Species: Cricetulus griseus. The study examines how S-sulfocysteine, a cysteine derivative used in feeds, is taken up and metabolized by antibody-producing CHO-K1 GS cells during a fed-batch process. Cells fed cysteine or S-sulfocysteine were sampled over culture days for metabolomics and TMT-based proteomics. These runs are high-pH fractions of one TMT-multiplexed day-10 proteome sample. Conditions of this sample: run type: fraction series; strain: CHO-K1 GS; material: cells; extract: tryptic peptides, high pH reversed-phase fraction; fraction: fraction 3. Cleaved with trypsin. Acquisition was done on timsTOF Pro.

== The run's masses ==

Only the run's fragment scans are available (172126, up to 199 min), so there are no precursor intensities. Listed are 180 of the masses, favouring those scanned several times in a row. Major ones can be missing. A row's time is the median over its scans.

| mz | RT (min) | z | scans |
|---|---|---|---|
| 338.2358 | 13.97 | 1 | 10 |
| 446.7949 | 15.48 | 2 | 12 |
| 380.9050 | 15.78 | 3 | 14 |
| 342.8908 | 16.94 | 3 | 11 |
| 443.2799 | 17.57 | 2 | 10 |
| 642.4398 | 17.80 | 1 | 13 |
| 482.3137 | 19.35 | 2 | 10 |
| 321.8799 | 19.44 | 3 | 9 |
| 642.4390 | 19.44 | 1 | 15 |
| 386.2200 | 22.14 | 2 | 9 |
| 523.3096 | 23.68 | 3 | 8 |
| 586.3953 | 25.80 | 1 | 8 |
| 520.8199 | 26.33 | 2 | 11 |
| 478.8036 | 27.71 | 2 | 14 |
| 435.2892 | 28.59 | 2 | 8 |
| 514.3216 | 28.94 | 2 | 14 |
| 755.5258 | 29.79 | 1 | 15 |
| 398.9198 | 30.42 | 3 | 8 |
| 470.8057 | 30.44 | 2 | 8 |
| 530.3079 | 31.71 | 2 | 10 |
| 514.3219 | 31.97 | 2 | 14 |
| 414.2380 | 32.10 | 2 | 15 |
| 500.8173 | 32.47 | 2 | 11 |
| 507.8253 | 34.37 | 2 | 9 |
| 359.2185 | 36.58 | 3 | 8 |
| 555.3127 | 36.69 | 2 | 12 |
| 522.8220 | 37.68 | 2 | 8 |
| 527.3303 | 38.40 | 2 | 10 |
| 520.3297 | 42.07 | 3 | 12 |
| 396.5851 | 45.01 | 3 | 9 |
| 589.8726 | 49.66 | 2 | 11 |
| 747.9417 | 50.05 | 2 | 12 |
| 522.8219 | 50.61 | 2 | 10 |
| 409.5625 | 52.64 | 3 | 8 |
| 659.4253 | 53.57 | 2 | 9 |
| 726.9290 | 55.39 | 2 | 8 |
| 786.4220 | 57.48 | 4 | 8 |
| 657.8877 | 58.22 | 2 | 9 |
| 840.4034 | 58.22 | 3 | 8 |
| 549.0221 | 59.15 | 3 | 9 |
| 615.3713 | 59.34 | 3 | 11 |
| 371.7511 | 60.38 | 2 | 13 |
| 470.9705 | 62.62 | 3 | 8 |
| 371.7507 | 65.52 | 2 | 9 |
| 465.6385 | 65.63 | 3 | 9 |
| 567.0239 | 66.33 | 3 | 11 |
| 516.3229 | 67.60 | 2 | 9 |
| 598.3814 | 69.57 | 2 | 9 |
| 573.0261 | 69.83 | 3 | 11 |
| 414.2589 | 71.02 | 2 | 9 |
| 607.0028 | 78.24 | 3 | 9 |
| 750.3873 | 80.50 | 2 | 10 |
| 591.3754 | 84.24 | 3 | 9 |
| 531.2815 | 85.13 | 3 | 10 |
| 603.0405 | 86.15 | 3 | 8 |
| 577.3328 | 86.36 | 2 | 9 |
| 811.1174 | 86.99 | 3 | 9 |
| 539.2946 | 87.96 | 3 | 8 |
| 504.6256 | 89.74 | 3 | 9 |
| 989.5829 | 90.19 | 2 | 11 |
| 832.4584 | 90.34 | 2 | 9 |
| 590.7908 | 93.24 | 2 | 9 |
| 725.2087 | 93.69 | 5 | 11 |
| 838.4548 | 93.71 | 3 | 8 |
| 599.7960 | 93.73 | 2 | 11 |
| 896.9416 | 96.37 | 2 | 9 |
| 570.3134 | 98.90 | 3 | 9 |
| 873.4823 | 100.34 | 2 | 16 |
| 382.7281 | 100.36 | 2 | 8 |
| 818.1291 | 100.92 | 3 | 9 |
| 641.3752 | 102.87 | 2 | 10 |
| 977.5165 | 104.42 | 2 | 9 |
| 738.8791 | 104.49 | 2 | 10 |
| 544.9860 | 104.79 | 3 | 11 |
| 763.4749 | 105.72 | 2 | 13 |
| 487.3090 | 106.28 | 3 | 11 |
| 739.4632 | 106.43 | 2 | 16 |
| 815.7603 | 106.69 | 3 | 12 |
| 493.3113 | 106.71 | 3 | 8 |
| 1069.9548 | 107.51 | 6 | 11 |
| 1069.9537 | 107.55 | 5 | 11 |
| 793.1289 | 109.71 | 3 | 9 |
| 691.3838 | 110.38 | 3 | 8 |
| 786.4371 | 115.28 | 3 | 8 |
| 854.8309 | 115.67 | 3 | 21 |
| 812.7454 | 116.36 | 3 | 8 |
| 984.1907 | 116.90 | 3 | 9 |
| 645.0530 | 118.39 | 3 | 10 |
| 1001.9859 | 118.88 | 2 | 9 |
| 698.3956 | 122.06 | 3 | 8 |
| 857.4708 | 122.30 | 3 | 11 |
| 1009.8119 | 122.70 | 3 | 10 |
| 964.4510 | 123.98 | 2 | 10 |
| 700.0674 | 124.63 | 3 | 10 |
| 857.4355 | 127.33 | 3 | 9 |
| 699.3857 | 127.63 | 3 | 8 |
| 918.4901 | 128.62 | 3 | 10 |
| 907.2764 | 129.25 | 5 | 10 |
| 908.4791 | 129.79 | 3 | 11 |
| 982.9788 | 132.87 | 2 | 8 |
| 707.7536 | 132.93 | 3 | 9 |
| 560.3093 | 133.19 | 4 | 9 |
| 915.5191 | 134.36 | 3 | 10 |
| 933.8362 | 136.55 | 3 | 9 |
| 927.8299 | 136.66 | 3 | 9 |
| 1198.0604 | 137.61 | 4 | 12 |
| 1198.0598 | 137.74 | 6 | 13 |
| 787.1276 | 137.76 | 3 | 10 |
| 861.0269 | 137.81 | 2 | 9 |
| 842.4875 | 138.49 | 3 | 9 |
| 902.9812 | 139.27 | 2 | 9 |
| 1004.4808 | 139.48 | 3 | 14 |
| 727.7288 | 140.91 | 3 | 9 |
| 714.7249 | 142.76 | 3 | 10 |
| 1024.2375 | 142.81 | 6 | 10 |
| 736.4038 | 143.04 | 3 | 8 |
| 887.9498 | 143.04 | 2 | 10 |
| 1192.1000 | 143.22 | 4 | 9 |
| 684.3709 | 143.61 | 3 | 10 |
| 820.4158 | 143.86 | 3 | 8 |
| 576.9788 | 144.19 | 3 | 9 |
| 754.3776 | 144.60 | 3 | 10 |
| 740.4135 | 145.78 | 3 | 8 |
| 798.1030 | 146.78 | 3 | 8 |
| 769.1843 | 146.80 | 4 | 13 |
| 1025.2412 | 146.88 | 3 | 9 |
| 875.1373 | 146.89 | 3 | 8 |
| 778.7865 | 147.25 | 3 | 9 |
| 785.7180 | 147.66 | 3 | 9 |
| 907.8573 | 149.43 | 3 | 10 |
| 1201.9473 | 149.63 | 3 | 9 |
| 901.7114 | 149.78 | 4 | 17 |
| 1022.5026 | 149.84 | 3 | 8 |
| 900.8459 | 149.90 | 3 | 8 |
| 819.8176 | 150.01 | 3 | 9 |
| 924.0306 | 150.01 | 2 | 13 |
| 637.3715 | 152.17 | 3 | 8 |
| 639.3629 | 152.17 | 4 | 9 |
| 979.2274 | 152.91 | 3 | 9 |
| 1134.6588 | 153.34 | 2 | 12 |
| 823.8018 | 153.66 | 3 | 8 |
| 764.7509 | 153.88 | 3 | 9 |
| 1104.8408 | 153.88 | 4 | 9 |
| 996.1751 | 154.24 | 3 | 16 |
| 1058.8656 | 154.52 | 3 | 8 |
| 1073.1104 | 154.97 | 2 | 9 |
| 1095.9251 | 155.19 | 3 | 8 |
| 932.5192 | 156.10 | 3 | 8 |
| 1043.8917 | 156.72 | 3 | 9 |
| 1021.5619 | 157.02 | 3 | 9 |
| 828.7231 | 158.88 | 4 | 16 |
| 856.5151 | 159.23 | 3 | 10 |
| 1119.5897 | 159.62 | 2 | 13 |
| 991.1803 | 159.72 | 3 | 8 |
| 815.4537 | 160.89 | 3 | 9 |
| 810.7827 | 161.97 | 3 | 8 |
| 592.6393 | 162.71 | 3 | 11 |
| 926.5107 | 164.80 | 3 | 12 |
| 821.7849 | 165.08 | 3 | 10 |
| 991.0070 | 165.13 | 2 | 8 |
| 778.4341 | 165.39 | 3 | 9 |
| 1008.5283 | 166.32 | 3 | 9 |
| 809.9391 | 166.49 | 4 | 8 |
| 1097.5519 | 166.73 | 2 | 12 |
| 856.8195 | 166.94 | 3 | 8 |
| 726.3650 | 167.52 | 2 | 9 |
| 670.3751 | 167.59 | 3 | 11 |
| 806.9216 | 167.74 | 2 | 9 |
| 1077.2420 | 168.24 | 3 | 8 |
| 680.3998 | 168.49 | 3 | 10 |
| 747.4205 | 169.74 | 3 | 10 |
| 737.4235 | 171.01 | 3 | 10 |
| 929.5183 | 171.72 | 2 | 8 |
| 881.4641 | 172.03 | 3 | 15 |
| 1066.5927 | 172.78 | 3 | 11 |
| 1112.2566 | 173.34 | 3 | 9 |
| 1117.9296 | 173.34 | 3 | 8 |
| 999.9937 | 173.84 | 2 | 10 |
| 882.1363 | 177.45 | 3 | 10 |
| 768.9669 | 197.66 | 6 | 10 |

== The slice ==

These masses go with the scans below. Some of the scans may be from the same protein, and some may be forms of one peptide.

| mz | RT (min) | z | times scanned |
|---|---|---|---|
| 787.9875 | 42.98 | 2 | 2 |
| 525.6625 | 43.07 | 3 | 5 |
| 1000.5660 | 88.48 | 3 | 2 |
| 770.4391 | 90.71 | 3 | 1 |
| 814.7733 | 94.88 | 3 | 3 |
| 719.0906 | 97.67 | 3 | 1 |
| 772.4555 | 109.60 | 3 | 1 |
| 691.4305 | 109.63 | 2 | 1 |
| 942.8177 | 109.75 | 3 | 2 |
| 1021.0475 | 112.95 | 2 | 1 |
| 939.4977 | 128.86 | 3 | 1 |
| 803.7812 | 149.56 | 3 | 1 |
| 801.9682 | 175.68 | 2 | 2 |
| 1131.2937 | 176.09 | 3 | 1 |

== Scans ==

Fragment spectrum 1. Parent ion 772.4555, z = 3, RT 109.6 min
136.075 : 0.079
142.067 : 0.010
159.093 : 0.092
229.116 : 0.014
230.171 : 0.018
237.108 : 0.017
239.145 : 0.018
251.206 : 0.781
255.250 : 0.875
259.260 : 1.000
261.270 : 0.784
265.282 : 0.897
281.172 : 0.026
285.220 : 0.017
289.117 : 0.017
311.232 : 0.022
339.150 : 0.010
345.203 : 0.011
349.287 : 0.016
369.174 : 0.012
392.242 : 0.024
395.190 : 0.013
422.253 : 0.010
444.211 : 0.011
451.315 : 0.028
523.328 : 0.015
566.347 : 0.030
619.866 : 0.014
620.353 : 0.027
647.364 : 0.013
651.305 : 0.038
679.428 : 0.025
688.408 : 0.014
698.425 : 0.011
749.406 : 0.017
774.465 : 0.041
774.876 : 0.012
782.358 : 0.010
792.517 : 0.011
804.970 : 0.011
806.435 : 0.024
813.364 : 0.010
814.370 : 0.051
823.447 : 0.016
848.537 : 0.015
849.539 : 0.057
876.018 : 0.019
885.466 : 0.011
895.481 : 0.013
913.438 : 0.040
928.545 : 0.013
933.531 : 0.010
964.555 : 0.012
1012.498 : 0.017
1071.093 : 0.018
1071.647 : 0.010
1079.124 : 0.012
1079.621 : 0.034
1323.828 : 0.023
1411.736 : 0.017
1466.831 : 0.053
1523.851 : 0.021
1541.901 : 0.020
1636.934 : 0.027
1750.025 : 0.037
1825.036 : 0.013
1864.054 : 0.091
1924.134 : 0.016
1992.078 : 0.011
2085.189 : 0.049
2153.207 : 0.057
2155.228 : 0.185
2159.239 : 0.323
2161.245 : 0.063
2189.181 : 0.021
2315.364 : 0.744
Proposed peptides: {"(tmtpro)-SVEEGK(tmtpro)IDGIIDK(tmtpro)": 0.90}
Ions assigned: precursor 2315.364, y5 849.539, b8 1466.831, b11 1750.025, y2 566.347, y1 451.315, b3 620.353, b10 1636.934, y3 679.428, b1 392.242, b5 806.435, b9 1523.851, b4 749.406, y12 1924.134, b6^2+ 619.866, y11 1825.036, y6 964.555, y4 792.517

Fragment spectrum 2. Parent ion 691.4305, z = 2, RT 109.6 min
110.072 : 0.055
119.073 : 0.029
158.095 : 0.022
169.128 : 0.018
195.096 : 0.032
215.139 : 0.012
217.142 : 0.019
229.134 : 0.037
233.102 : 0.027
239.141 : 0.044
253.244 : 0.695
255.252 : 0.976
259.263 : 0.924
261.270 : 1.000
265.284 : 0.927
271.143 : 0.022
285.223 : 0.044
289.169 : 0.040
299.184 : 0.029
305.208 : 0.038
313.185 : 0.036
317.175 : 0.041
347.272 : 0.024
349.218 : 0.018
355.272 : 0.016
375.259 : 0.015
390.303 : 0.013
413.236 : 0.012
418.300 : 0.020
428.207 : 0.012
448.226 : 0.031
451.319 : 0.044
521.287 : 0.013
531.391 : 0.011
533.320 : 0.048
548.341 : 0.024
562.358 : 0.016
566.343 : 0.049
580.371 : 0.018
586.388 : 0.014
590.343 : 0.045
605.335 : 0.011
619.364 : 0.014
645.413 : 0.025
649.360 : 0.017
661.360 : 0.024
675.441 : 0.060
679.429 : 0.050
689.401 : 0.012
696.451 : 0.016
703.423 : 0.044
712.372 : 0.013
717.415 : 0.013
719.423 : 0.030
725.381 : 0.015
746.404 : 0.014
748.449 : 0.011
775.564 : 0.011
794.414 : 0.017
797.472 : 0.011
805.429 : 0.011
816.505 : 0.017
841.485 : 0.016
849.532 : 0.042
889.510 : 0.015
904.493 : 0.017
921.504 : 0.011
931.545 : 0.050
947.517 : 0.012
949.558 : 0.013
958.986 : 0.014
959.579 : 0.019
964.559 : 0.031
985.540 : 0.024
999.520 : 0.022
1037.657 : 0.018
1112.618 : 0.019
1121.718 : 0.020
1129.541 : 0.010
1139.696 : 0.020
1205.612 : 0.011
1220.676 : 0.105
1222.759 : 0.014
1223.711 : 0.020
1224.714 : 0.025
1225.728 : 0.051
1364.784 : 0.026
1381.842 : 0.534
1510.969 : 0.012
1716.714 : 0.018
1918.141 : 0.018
Against scan 1, the neutral mass is about 933.50 Da lighter. Recurring here: scan 1's y1, y2, y3, y5 and y6. Moved by the same mass: scan 1's b8 to 533.320 (b2 here), b9 to 590.343 (b3 here), b10 to 703.423 (b4 here).
Proposed peptides: {"(tmtpro)-IDGIIDK(tmtpro)": 0.90}
Ions assigned: precursor 1381.842, b6 931.545, y3 679.429, y2 566.343, b2 533.320, b3 590.343, b4 703.423, y1 451.319, y5 849.532, y6 964.559, y2-H2O 548.341, b1 418.300, b5 816.505, a3 562.358, a1 390.303, y6-NH3 947.517

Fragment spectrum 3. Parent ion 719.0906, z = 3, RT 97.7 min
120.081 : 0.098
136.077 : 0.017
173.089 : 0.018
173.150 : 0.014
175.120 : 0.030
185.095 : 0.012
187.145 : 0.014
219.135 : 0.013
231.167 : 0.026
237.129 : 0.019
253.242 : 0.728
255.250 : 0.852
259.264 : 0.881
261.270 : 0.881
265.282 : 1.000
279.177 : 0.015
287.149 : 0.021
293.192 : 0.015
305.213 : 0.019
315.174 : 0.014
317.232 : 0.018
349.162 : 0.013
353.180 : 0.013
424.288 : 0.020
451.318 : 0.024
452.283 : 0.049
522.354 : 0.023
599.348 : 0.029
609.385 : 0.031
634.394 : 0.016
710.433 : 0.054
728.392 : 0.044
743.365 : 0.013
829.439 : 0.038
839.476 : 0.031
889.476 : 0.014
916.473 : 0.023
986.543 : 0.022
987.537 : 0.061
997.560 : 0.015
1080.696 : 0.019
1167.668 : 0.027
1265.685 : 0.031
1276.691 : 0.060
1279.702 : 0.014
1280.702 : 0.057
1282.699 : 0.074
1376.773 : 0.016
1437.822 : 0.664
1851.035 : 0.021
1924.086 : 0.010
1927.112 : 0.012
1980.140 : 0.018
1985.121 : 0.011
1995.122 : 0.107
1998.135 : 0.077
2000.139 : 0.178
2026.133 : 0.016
Proposed peptides: {"(tmtpro)-K(tmtpro)ITESVAETAQTIR": 0.60, "other": 0.40}
Ions assigned: y1 175.120, b12-NH3 1851.035, cleaved tag 305.213, b4 1080.696, y8 889.476
Another precursor seems to contribute: (tmtpro)-FFETSAK(tmtpro)/2 at m/z 719.41, with y1 451.318, y2 522.354, b2 599.348, y3 609.385, y4 710.433, b3 728.392, b4 829.439, y5 839.476, b5 916.473, y6 986.543

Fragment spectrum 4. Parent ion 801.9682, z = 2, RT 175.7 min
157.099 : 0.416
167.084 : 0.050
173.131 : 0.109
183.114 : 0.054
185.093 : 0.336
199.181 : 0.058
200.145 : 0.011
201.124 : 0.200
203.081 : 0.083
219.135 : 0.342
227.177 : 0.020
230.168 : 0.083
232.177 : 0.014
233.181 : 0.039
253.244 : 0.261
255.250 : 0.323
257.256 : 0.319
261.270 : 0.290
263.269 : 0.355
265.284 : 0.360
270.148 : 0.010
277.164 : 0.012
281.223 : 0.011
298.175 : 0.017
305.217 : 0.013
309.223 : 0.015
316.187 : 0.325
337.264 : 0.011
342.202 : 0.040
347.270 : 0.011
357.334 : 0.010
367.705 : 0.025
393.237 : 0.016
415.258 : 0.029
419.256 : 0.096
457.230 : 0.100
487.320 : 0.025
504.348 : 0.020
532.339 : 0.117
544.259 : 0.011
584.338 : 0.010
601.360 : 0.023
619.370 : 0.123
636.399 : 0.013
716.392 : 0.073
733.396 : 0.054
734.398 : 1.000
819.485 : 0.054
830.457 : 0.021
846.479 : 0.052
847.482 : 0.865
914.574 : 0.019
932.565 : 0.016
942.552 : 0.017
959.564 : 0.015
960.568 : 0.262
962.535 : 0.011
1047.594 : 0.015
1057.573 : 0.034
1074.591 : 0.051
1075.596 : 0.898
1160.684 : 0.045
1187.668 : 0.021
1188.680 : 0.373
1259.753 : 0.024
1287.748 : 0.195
Proposed peptides: {"(tmtpro)-NLSDLIDLVPSL": 0.99}
Ions assigned: b4 734.398, b7 1075.596, b5 847.482, internal PS-CO 157.099, b8 1188.680, y2 219.135, internal PS 185.093, y3 316.187, b6 960.568, y2-H2O 201.124, b9 1287.748, b3 619.370, b2 532.339, internal DLID 457.230, b1 419.256, b4-H2O 716.392, internal LI-CO 199.181, a5 819.485, a8 1160.684, internal DLI 342.202, b7-H2O 1057.573, y4 415.258, a9 1259.753, b3-H2O 601.360, b5-NH3 830.457, a2 504.348, internal LI 227.177, b6-H2O 942.552, y3-H2O 298.175, a7 1047.594, cleaved tag 305.217

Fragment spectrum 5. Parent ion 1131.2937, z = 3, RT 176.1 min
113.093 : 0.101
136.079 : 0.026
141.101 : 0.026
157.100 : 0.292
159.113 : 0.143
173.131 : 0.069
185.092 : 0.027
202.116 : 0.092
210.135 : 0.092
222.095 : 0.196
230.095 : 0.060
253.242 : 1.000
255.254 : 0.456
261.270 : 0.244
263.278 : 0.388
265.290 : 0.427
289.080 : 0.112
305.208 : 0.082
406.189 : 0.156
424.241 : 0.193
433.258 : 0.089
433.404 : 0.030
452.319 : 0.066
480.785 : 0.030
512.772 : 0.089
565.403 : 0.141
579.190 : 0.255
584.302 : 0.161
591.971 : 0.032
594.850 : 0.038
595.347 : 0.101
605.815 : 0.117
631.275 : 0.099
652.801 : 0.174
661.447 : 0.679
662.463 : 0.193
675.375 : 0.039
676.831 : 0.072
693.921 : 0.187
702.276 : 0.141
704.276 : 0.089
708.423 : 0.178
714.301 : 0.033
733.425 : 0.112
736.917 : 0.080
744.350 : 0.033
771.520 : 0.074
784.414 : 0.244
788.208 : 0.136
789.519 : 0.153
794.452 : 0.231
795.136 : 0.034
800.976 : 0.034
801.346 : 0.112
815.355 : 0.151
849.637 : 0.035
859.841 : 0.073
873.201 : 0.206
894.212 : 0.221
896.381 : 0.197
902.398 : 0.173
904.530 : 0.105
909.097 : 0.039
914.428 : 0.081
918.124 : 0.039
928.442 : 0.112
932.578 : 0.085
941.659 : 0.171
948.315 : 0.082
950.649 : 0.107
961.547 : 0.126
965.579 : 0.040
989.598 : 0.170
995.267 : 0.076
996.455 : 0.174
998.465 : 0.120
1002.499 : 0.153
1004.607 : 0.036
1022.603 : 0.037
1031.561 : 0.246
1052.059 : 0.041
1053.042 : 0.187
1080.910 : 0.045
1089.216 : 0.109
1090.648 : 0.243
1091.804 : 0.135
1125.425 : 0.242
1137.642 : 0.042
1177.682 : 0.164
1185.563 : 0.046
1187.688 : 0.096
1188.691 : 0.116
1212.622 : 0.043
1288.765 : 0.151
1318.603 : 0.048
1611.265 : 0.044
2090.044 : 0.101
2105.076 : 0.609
Proposed peptides: {"(tmtpro)-NLSDLIDLVPSLC(cam)EDLLSSVDQPLK(tmtpro)": 0.90}
Ions assigned: y3 661.447, y16 2105.076, y7 1090.648, y10-NH3^2+ 693.921, y16^2+ 1053.042, y8 1177.682, y4 789.519, b8 1188.691, y5 904.530

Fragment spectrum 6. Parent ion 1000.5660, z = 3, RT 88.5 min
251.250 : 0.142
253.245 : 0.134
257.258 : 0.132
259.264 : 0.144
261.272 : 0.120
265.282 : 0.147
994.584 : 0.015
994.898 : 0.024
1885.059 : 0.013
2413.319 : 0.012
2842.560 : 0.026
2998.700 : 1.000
Proposed peptides: {"(tmtpro)-QSAQLTALAAQQQASGK(tmtpro)EEK(tmtpro)": 0.60, "other": 0.40}
Ions assigned: precursor-NH3^3+ 994.898, precursor-H2O^3+ 994.584

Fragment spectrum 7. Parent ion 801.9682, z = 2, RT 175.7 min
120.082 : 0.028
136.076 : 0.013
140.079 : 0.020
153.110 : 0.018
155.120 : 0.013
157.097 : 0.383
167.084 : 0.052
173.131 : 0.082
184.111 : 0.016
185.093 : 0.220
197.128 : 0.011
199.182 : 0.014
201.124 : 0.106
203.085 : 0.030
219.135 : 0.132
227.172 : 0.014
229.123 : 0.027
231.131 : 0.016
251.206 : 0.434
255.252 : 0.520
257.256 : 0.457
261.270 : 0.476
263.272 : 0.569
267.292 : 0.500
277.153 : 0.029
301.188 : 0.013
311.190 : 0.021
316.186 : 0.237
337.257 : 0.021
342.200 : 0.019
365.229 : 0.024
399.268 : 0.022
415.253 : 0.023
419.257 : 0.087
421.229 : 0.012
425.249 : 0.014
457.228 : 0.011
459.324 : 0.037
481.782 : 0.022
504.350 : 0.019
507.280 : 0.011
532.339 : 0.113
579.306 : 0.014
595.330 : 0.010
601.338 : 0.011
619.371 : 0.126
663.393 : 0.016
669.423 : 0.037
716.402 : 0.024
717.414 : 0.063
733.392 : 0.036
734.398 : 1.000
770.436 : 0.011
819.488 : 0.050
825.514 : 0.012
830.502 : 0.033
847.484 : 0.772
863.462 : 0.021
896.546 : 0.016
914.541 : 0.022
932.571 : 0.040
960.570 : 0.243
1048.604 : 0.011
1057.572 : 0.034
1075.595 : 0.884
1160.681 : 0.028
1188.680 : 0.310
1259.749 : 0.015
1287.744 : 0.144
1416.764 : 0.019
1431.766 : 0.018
Same precursor as scan 4 and at about the same time. Shared peaks include scan 4's b5, b6, b7, b8, b9, y2, y3 and y4.
Proposed peptides: {"(tmtpro)-NLSDLIDLVPSL": 0.99}
Ions assigned: b4 734.398, b7 1075.595, b5 847.484, internal PS-CO 157.097, b8 1188.680, b6 960.570, y3 316.186, internal PS 185.093, b9 1287.744, y2 219.135, b3 619.371, b2 532.339, y2-H2O 201.124, b1 419.257, a5 819.488, a6 932.571, b7-H2O 1057.572, a8 1160.681, y4 415.253, a2 504.350, internal DLI 342.200, a9 1259.749, internal VP 197.128, internal DLID 457.228

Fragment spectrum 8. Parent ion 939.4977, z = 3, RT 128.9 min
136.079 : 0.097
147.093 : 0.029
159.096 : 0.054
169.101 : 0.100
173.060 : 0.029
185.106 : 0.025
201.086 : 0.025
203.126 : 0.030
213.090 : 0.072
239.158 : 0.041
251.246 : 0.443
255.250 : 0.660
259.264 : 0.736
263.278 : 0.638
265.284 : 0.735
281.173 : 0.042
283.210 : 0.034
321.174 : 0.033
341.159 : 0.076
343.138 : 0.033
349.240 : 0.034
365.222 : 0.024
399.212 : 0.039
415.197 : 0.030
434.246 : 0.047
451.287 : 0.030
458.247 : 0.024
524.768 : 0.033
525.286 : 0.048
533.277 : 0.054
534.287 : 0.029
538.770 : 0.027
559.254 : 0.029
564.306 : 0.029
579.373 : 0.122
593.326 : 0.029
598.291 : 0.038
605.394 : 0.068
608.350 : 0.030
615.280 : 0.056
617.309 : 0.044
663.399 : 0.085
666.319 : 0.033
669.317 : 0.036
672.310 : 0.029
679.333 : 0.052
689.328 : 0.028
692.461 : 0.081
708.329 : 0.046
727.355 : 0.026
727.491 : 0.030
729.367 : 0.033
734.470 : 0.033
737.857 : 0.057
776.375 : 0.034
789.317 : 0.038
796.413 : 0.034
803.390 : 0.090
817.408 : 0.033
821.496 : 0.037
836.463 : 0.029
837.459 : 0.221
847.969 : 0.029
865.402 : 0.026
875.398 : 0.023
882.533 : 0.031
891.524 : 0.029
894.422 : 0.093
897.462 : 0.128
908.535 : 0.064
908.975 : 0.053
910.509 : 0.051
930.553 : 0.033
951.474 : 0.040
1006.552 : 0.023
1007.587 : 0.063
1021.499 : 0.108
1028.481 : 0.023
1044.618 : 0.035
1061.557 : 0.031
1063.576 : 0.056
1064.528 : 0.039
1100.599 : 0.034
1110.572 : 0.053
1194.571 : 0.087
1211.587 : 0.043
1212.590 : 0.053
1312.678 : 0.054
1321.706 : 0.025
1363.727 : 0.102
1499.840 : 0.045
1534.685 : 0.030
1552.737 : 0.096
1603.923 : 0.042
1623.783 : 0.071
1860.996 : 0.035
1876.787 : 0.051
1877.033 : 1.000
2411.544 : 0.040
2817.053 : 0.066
Proposed peptides: {"(tmtpro)-TASVSSPEC(cam)LDTASVVSELQK(tmtpro)": 0.90}
Ions assigned: b6 837.459, y2 579.373, b12 1552.737, b4 663.399, y3 692.461, b13 1623.783, y5 908.535, y6 1007.587, b8 1063.576, y4 821.496, y5-NH3 891.524

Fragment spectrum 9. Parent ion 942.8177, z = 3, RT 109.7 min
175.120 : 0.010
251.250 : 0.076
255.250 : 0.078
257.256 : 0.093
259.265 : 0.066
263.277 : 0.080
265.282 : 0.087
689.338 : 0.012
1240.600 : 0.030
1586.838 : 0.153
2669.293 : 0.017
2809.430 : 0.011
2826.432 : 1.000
Proposed peptides: {"(tmtpro)-SPWSNK(tmtpro)YDPPLEDGAMPSAR": 0.60, "other": 0.40}
Ions assigned: precursor 2826.432, b8 1586.838, y12 1240.600, y7 689.338, y1 175.120

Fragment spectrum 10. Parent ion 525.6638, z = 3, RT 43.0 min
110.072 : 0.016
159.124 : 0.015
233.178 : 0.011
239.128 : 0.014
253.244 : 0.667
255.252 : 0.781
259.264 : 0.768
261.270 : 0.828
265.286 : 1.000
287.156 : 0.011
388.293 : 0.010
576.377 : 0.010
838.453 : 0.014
Proposed peptides: {"(tmtpro)-K(tmtpro)AGDGSK(tmtpro)": 0.60, "other": 0.40}
Ions assigned: y6 838.453

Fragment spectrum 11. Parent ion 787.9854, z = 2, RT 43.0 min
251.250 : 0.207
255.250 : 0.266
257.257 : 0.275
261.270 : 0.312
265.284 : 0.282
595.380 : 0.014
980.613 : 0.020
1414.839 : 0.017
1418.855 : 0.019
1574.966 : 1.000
Proposed peptides: {"(tmtpro)-K(tmtpro)AGDGSK(tmtpro)": 0.60, "other": 0.40}
Ions assigned: precursor 1574.966, b4 980.613, y3 595.380

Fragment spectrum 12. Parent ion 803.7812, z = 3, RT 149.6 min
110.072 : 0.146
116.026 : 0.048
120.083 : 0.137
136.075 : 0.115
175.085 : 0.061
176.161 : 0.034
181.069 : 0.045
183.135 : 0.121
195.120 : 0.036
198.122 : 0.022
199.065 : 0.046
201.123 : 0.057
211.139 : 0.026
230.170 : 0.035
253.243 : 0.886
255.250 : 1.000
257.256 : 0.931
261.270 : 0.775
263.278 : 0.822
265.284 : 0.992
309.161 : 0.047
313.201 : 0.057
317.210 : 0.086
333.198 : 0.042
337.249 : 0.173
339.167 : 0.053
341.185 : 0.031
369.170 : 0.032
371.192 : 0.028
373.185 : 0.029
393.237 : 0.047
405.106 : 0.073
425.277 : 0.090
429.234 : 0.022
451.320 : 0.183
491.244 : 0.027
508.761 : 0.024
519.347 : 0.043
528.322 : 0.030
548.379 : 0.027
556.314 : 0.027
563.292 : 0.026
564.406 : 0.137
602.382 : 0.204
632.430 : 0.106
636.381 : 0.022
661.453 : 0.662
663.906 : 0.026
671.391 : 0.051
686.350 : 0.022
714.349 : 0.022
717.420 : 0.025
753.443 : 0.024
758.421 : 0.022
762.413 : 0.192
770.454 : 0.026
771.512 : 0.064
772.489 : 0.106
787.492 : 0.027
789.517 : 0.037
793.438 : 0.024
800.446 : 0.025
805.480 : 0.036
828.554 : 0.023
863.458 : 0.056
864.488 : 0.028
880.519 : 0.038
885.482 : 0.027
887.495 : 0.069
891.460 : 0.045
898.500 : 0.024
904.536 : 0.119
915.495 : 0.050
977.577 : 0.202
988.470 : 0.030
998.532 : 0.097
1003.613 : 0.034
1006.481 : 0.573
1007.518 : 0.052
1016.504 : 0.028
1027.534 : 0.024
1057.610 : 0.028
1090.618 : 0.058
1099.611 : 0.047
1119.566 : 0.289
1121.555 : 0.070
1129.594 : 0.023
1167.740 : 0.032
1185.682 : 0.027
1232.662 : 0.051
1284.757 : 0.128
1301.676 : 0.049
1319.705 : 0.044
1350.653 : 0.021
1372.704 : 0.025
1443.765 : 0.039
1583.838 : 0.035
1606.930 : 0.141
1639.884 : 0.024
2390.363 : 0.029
Relative to scan 5, the neutral mass is about 982.54 Da lighter. Shared peaks include that scan's y3, y4 and y5.
Proposed peptides: {"(tmtpro)-PSLC(cam)EDLLSSVDQPLK(tmtpro)": 0.99}
Ions assigned: y3 661.453, b6 1006.481, b7 1119.566, b3 602.382, b4 762.413, y1 451.320, y2 564.406, y5 904.536, y4-NH3 772.489, internal C(cam)ED 405.106, a5 863.458, b8 1232.662, b9-H2O 1301.676, b5 891.460, b9 1319.705, y4 789.517, y6 1003.613, b6-H2O 988.470, internal DLLS 429.234

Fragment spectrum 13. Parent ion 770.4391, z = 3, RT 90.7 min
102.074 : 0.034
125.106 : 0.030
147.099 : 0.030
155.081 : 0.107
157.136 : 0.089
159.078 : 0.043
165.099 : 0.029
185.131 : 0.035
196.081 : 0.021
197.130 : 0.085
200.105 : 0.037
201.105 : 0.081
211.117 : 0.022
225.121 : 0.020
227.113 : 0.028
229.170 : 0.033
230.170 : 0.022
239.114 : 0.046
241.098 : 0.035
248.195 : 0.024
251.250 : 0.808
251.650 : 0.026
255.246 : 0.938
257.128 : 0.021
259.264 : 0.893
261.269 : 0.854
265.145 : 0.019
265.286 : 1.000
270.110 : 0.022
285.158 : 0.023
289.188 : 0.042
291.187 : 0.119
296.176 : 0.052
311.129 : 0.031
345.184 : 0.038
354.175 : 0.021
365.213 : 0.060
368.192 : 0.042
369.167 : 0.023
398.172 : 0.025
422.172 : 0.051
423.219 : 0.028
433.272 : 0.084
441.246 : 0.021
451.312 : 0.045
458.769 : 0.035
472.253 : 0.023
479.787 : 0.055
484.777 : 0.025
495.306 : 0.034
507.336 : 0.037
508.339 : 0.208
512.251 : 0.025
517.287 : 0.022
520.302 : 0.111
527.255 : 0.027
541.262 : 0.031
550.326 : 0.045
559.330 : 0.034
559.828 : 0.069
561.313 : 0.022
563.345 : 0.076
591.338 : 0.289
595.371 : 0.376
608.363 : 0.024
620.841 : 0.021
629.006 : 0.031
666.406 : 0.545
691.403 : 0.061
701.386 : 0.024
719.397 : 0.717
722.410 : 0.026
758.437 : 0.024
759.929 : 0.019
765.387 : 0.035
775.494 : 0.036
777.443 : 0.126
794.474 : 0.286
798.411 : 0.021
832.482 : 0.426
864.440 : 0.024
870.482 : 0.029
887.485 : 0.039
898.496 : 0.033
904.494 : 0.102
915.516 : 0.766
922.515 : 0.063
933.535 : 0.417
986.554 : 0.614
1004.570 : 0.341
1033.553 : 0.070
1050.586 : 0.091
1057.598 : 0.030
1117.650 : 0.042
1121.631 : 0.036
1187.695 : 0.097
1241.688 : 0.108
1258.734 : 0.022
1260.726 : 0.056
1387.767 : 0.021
Proposed peptides: {"(tmtpro)-QSAQLTALAAQQQASGK(tmtpro)": 0.99}
Ions assigned: b6-H2O 915.516, b4 719.397, b7-H2O 986.554, y4 666.406, b5 832.482, b6 933.535, y3 595.371, b7 1004.570, b3 591.338, y5 794.474, y2 508.339, y5-NH3 777.443, b2 520.302, y7 1050.586, b1 433.272, a3 563.345, y7-NH3 1033.553, y6 922.515, a4 691.403, y1 451.312, y3-H2O^2+ 289.188, b8 1117.650, y8 1121.631, b4-H2O 701.386, y7-NH3^2+ 517.287, y8^2+ 561.313, b11 1387.767

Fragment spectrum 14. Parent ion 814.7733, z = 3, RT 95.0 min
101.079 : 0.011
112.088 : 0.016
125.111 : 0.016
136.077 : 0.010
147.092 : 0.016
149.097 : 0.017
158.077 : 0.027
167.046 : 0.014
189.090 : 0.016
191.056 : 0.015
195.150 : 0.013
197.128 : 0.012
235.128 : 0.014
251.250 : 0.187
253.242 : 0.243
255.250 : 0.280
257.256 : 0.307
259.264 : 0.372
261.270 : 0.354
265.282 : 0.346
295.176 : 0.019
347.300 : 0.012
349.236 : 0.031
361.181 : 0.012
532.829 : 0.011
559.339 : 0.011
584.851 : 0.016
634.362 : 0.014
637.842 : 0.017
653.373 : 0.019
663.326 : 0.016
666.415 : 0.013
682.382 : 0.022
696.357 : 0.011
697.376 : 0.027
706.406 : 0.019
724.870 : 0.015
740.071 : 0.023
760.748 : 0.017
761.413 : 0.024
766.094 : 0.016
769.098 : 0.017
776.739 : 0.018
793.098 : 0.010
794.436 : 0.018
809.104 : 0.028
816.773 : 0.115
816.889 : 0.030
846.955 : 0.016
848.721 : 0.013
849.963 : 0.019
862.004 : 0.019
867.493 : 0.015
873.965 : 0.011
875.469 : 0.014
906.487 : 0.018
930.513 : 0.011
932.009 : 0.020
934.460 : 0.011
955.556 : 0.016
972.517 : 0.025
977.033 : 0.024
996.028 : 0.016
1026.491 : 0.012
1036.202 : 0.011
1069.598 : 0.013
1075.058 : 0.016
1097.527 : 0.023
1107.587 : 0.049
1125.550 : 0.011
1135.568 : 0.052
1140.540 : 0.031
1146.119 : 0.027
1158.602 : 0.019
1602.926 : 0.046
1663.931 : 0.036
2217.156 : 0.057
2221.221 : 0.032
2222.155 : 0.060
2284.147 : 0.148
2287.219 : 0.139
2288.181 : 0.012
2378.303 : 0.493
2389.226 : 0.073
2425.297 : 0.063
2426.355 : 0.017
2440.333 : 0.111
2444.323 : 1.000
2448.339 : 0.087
Proposed peptides: no peptide assigned

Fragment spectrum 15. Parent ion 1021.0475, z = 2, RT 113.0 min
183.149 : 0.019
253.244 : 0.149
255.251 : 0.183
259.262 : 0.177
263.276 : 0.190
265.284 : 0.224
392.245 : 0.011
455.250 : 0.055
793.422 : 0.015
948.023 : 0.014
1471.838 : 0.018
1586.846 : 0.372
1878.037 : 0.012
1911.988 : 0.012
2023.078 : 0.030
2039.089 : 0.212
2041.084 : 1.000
Proposed peptides: {"(tmtpro)-SPWSNK(tmtpro)YDPPLE": 0.85, "other": 0.15}
Ions assigned: precursor 2041.084, b8 1586.846, y4 455.250, b7 1471.838, b1 392.245

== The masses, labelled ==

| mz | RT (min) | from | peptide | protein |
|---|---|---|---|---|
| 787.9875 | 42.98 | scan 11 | (tmtpro)-K(tmtpro)AGDGSK(tmtpro) (uncertain) | F-actin-capping protein subunit beta (G3HU28), if the peptide is right |
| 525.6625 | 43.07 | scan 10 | (tmtpro)-K(tmtpro)AGDGSK(tmtpro) (uncertain) | F-actin-capping protein subunit beta (G3HU28), if the peptide is right |
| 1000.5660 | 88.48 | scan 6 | (tmtpro)-QSAQLTALAAQQQASGK(tmtpro)EEK(tmtpro) (uncertain) | Syap1, if the peptide is right |
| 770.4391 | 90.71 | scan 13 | (tmtpro)-QSAQLTALAAQQQASGK(tmtpro) | Syap1 |
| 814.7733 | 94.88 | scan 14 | not assigned | - |
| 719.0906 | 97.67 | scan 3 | (tmtpro)-K(tmtpro)ITESVAETAQTIR (uncertain) | Syap1, if the peptide is right |
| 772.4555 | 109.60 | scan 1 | (tmtpro)-SVEEGK(tmtpro)IDGIIDK(tmtpro) | Syap1 |
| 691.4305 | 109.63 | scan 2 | (tmtpro)-IDGIIDK(tmtpro) | Syap1 |
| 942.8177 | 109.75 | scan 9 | (tmtpro)-SPWSNK(tmtpro)YDPPLEDGAMPSAR (uncertain) | F-actin-capping protein subunit beta (G3HU28), if the peptide is right |
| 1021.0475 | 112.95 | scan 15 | (tmtpro)-SPWSNK(tmtpro)YDPPLE | F-actin-capping protein subunit beta (G3HU28) |
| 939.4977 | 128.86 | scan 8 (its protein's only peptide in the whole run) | (tmtpro)-TASVSSPEC(cam)LDTASVVSELQK(tmtpro) | Champ1 (rests on one peptide) |
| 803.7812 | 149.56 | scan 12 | (tmtpro)-PSLC(cam)EDLLSSVDQPLK(tmtpro) | F-actin-capping protein subunit beta (G3HU28) |
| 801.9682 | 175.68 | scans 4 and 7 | (tmtpro)-NLSDLIDLVPSL | F-actin-capping protein subunit beta (G3HU28) |
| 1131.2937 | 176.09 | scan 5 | (tmtpro)-NLSDLIDLVPSLC(cam)EDLLSSVDQPLK(tmtpro) | F-actin-capping protein subunit beta (G3HU28) |

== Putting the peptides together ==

- Scans 1, 2 and 13: 3 peptides of Synapse-associated protein 1 (Syap1, A0A8C2QJZ0). These scans cover residues 95-107 and 220-236 of its 360 residues. Scans 3 and 6 may belong here too.
- Scans 4, 5, 7, 12 and 15: 4 peptides of F-actin-capping protein subunit beta (I79_014432, G3HU28). These scans cover residues 12-36 and 61-72 of its 258 residues. Scans 9, 10 and 11 may belong here too.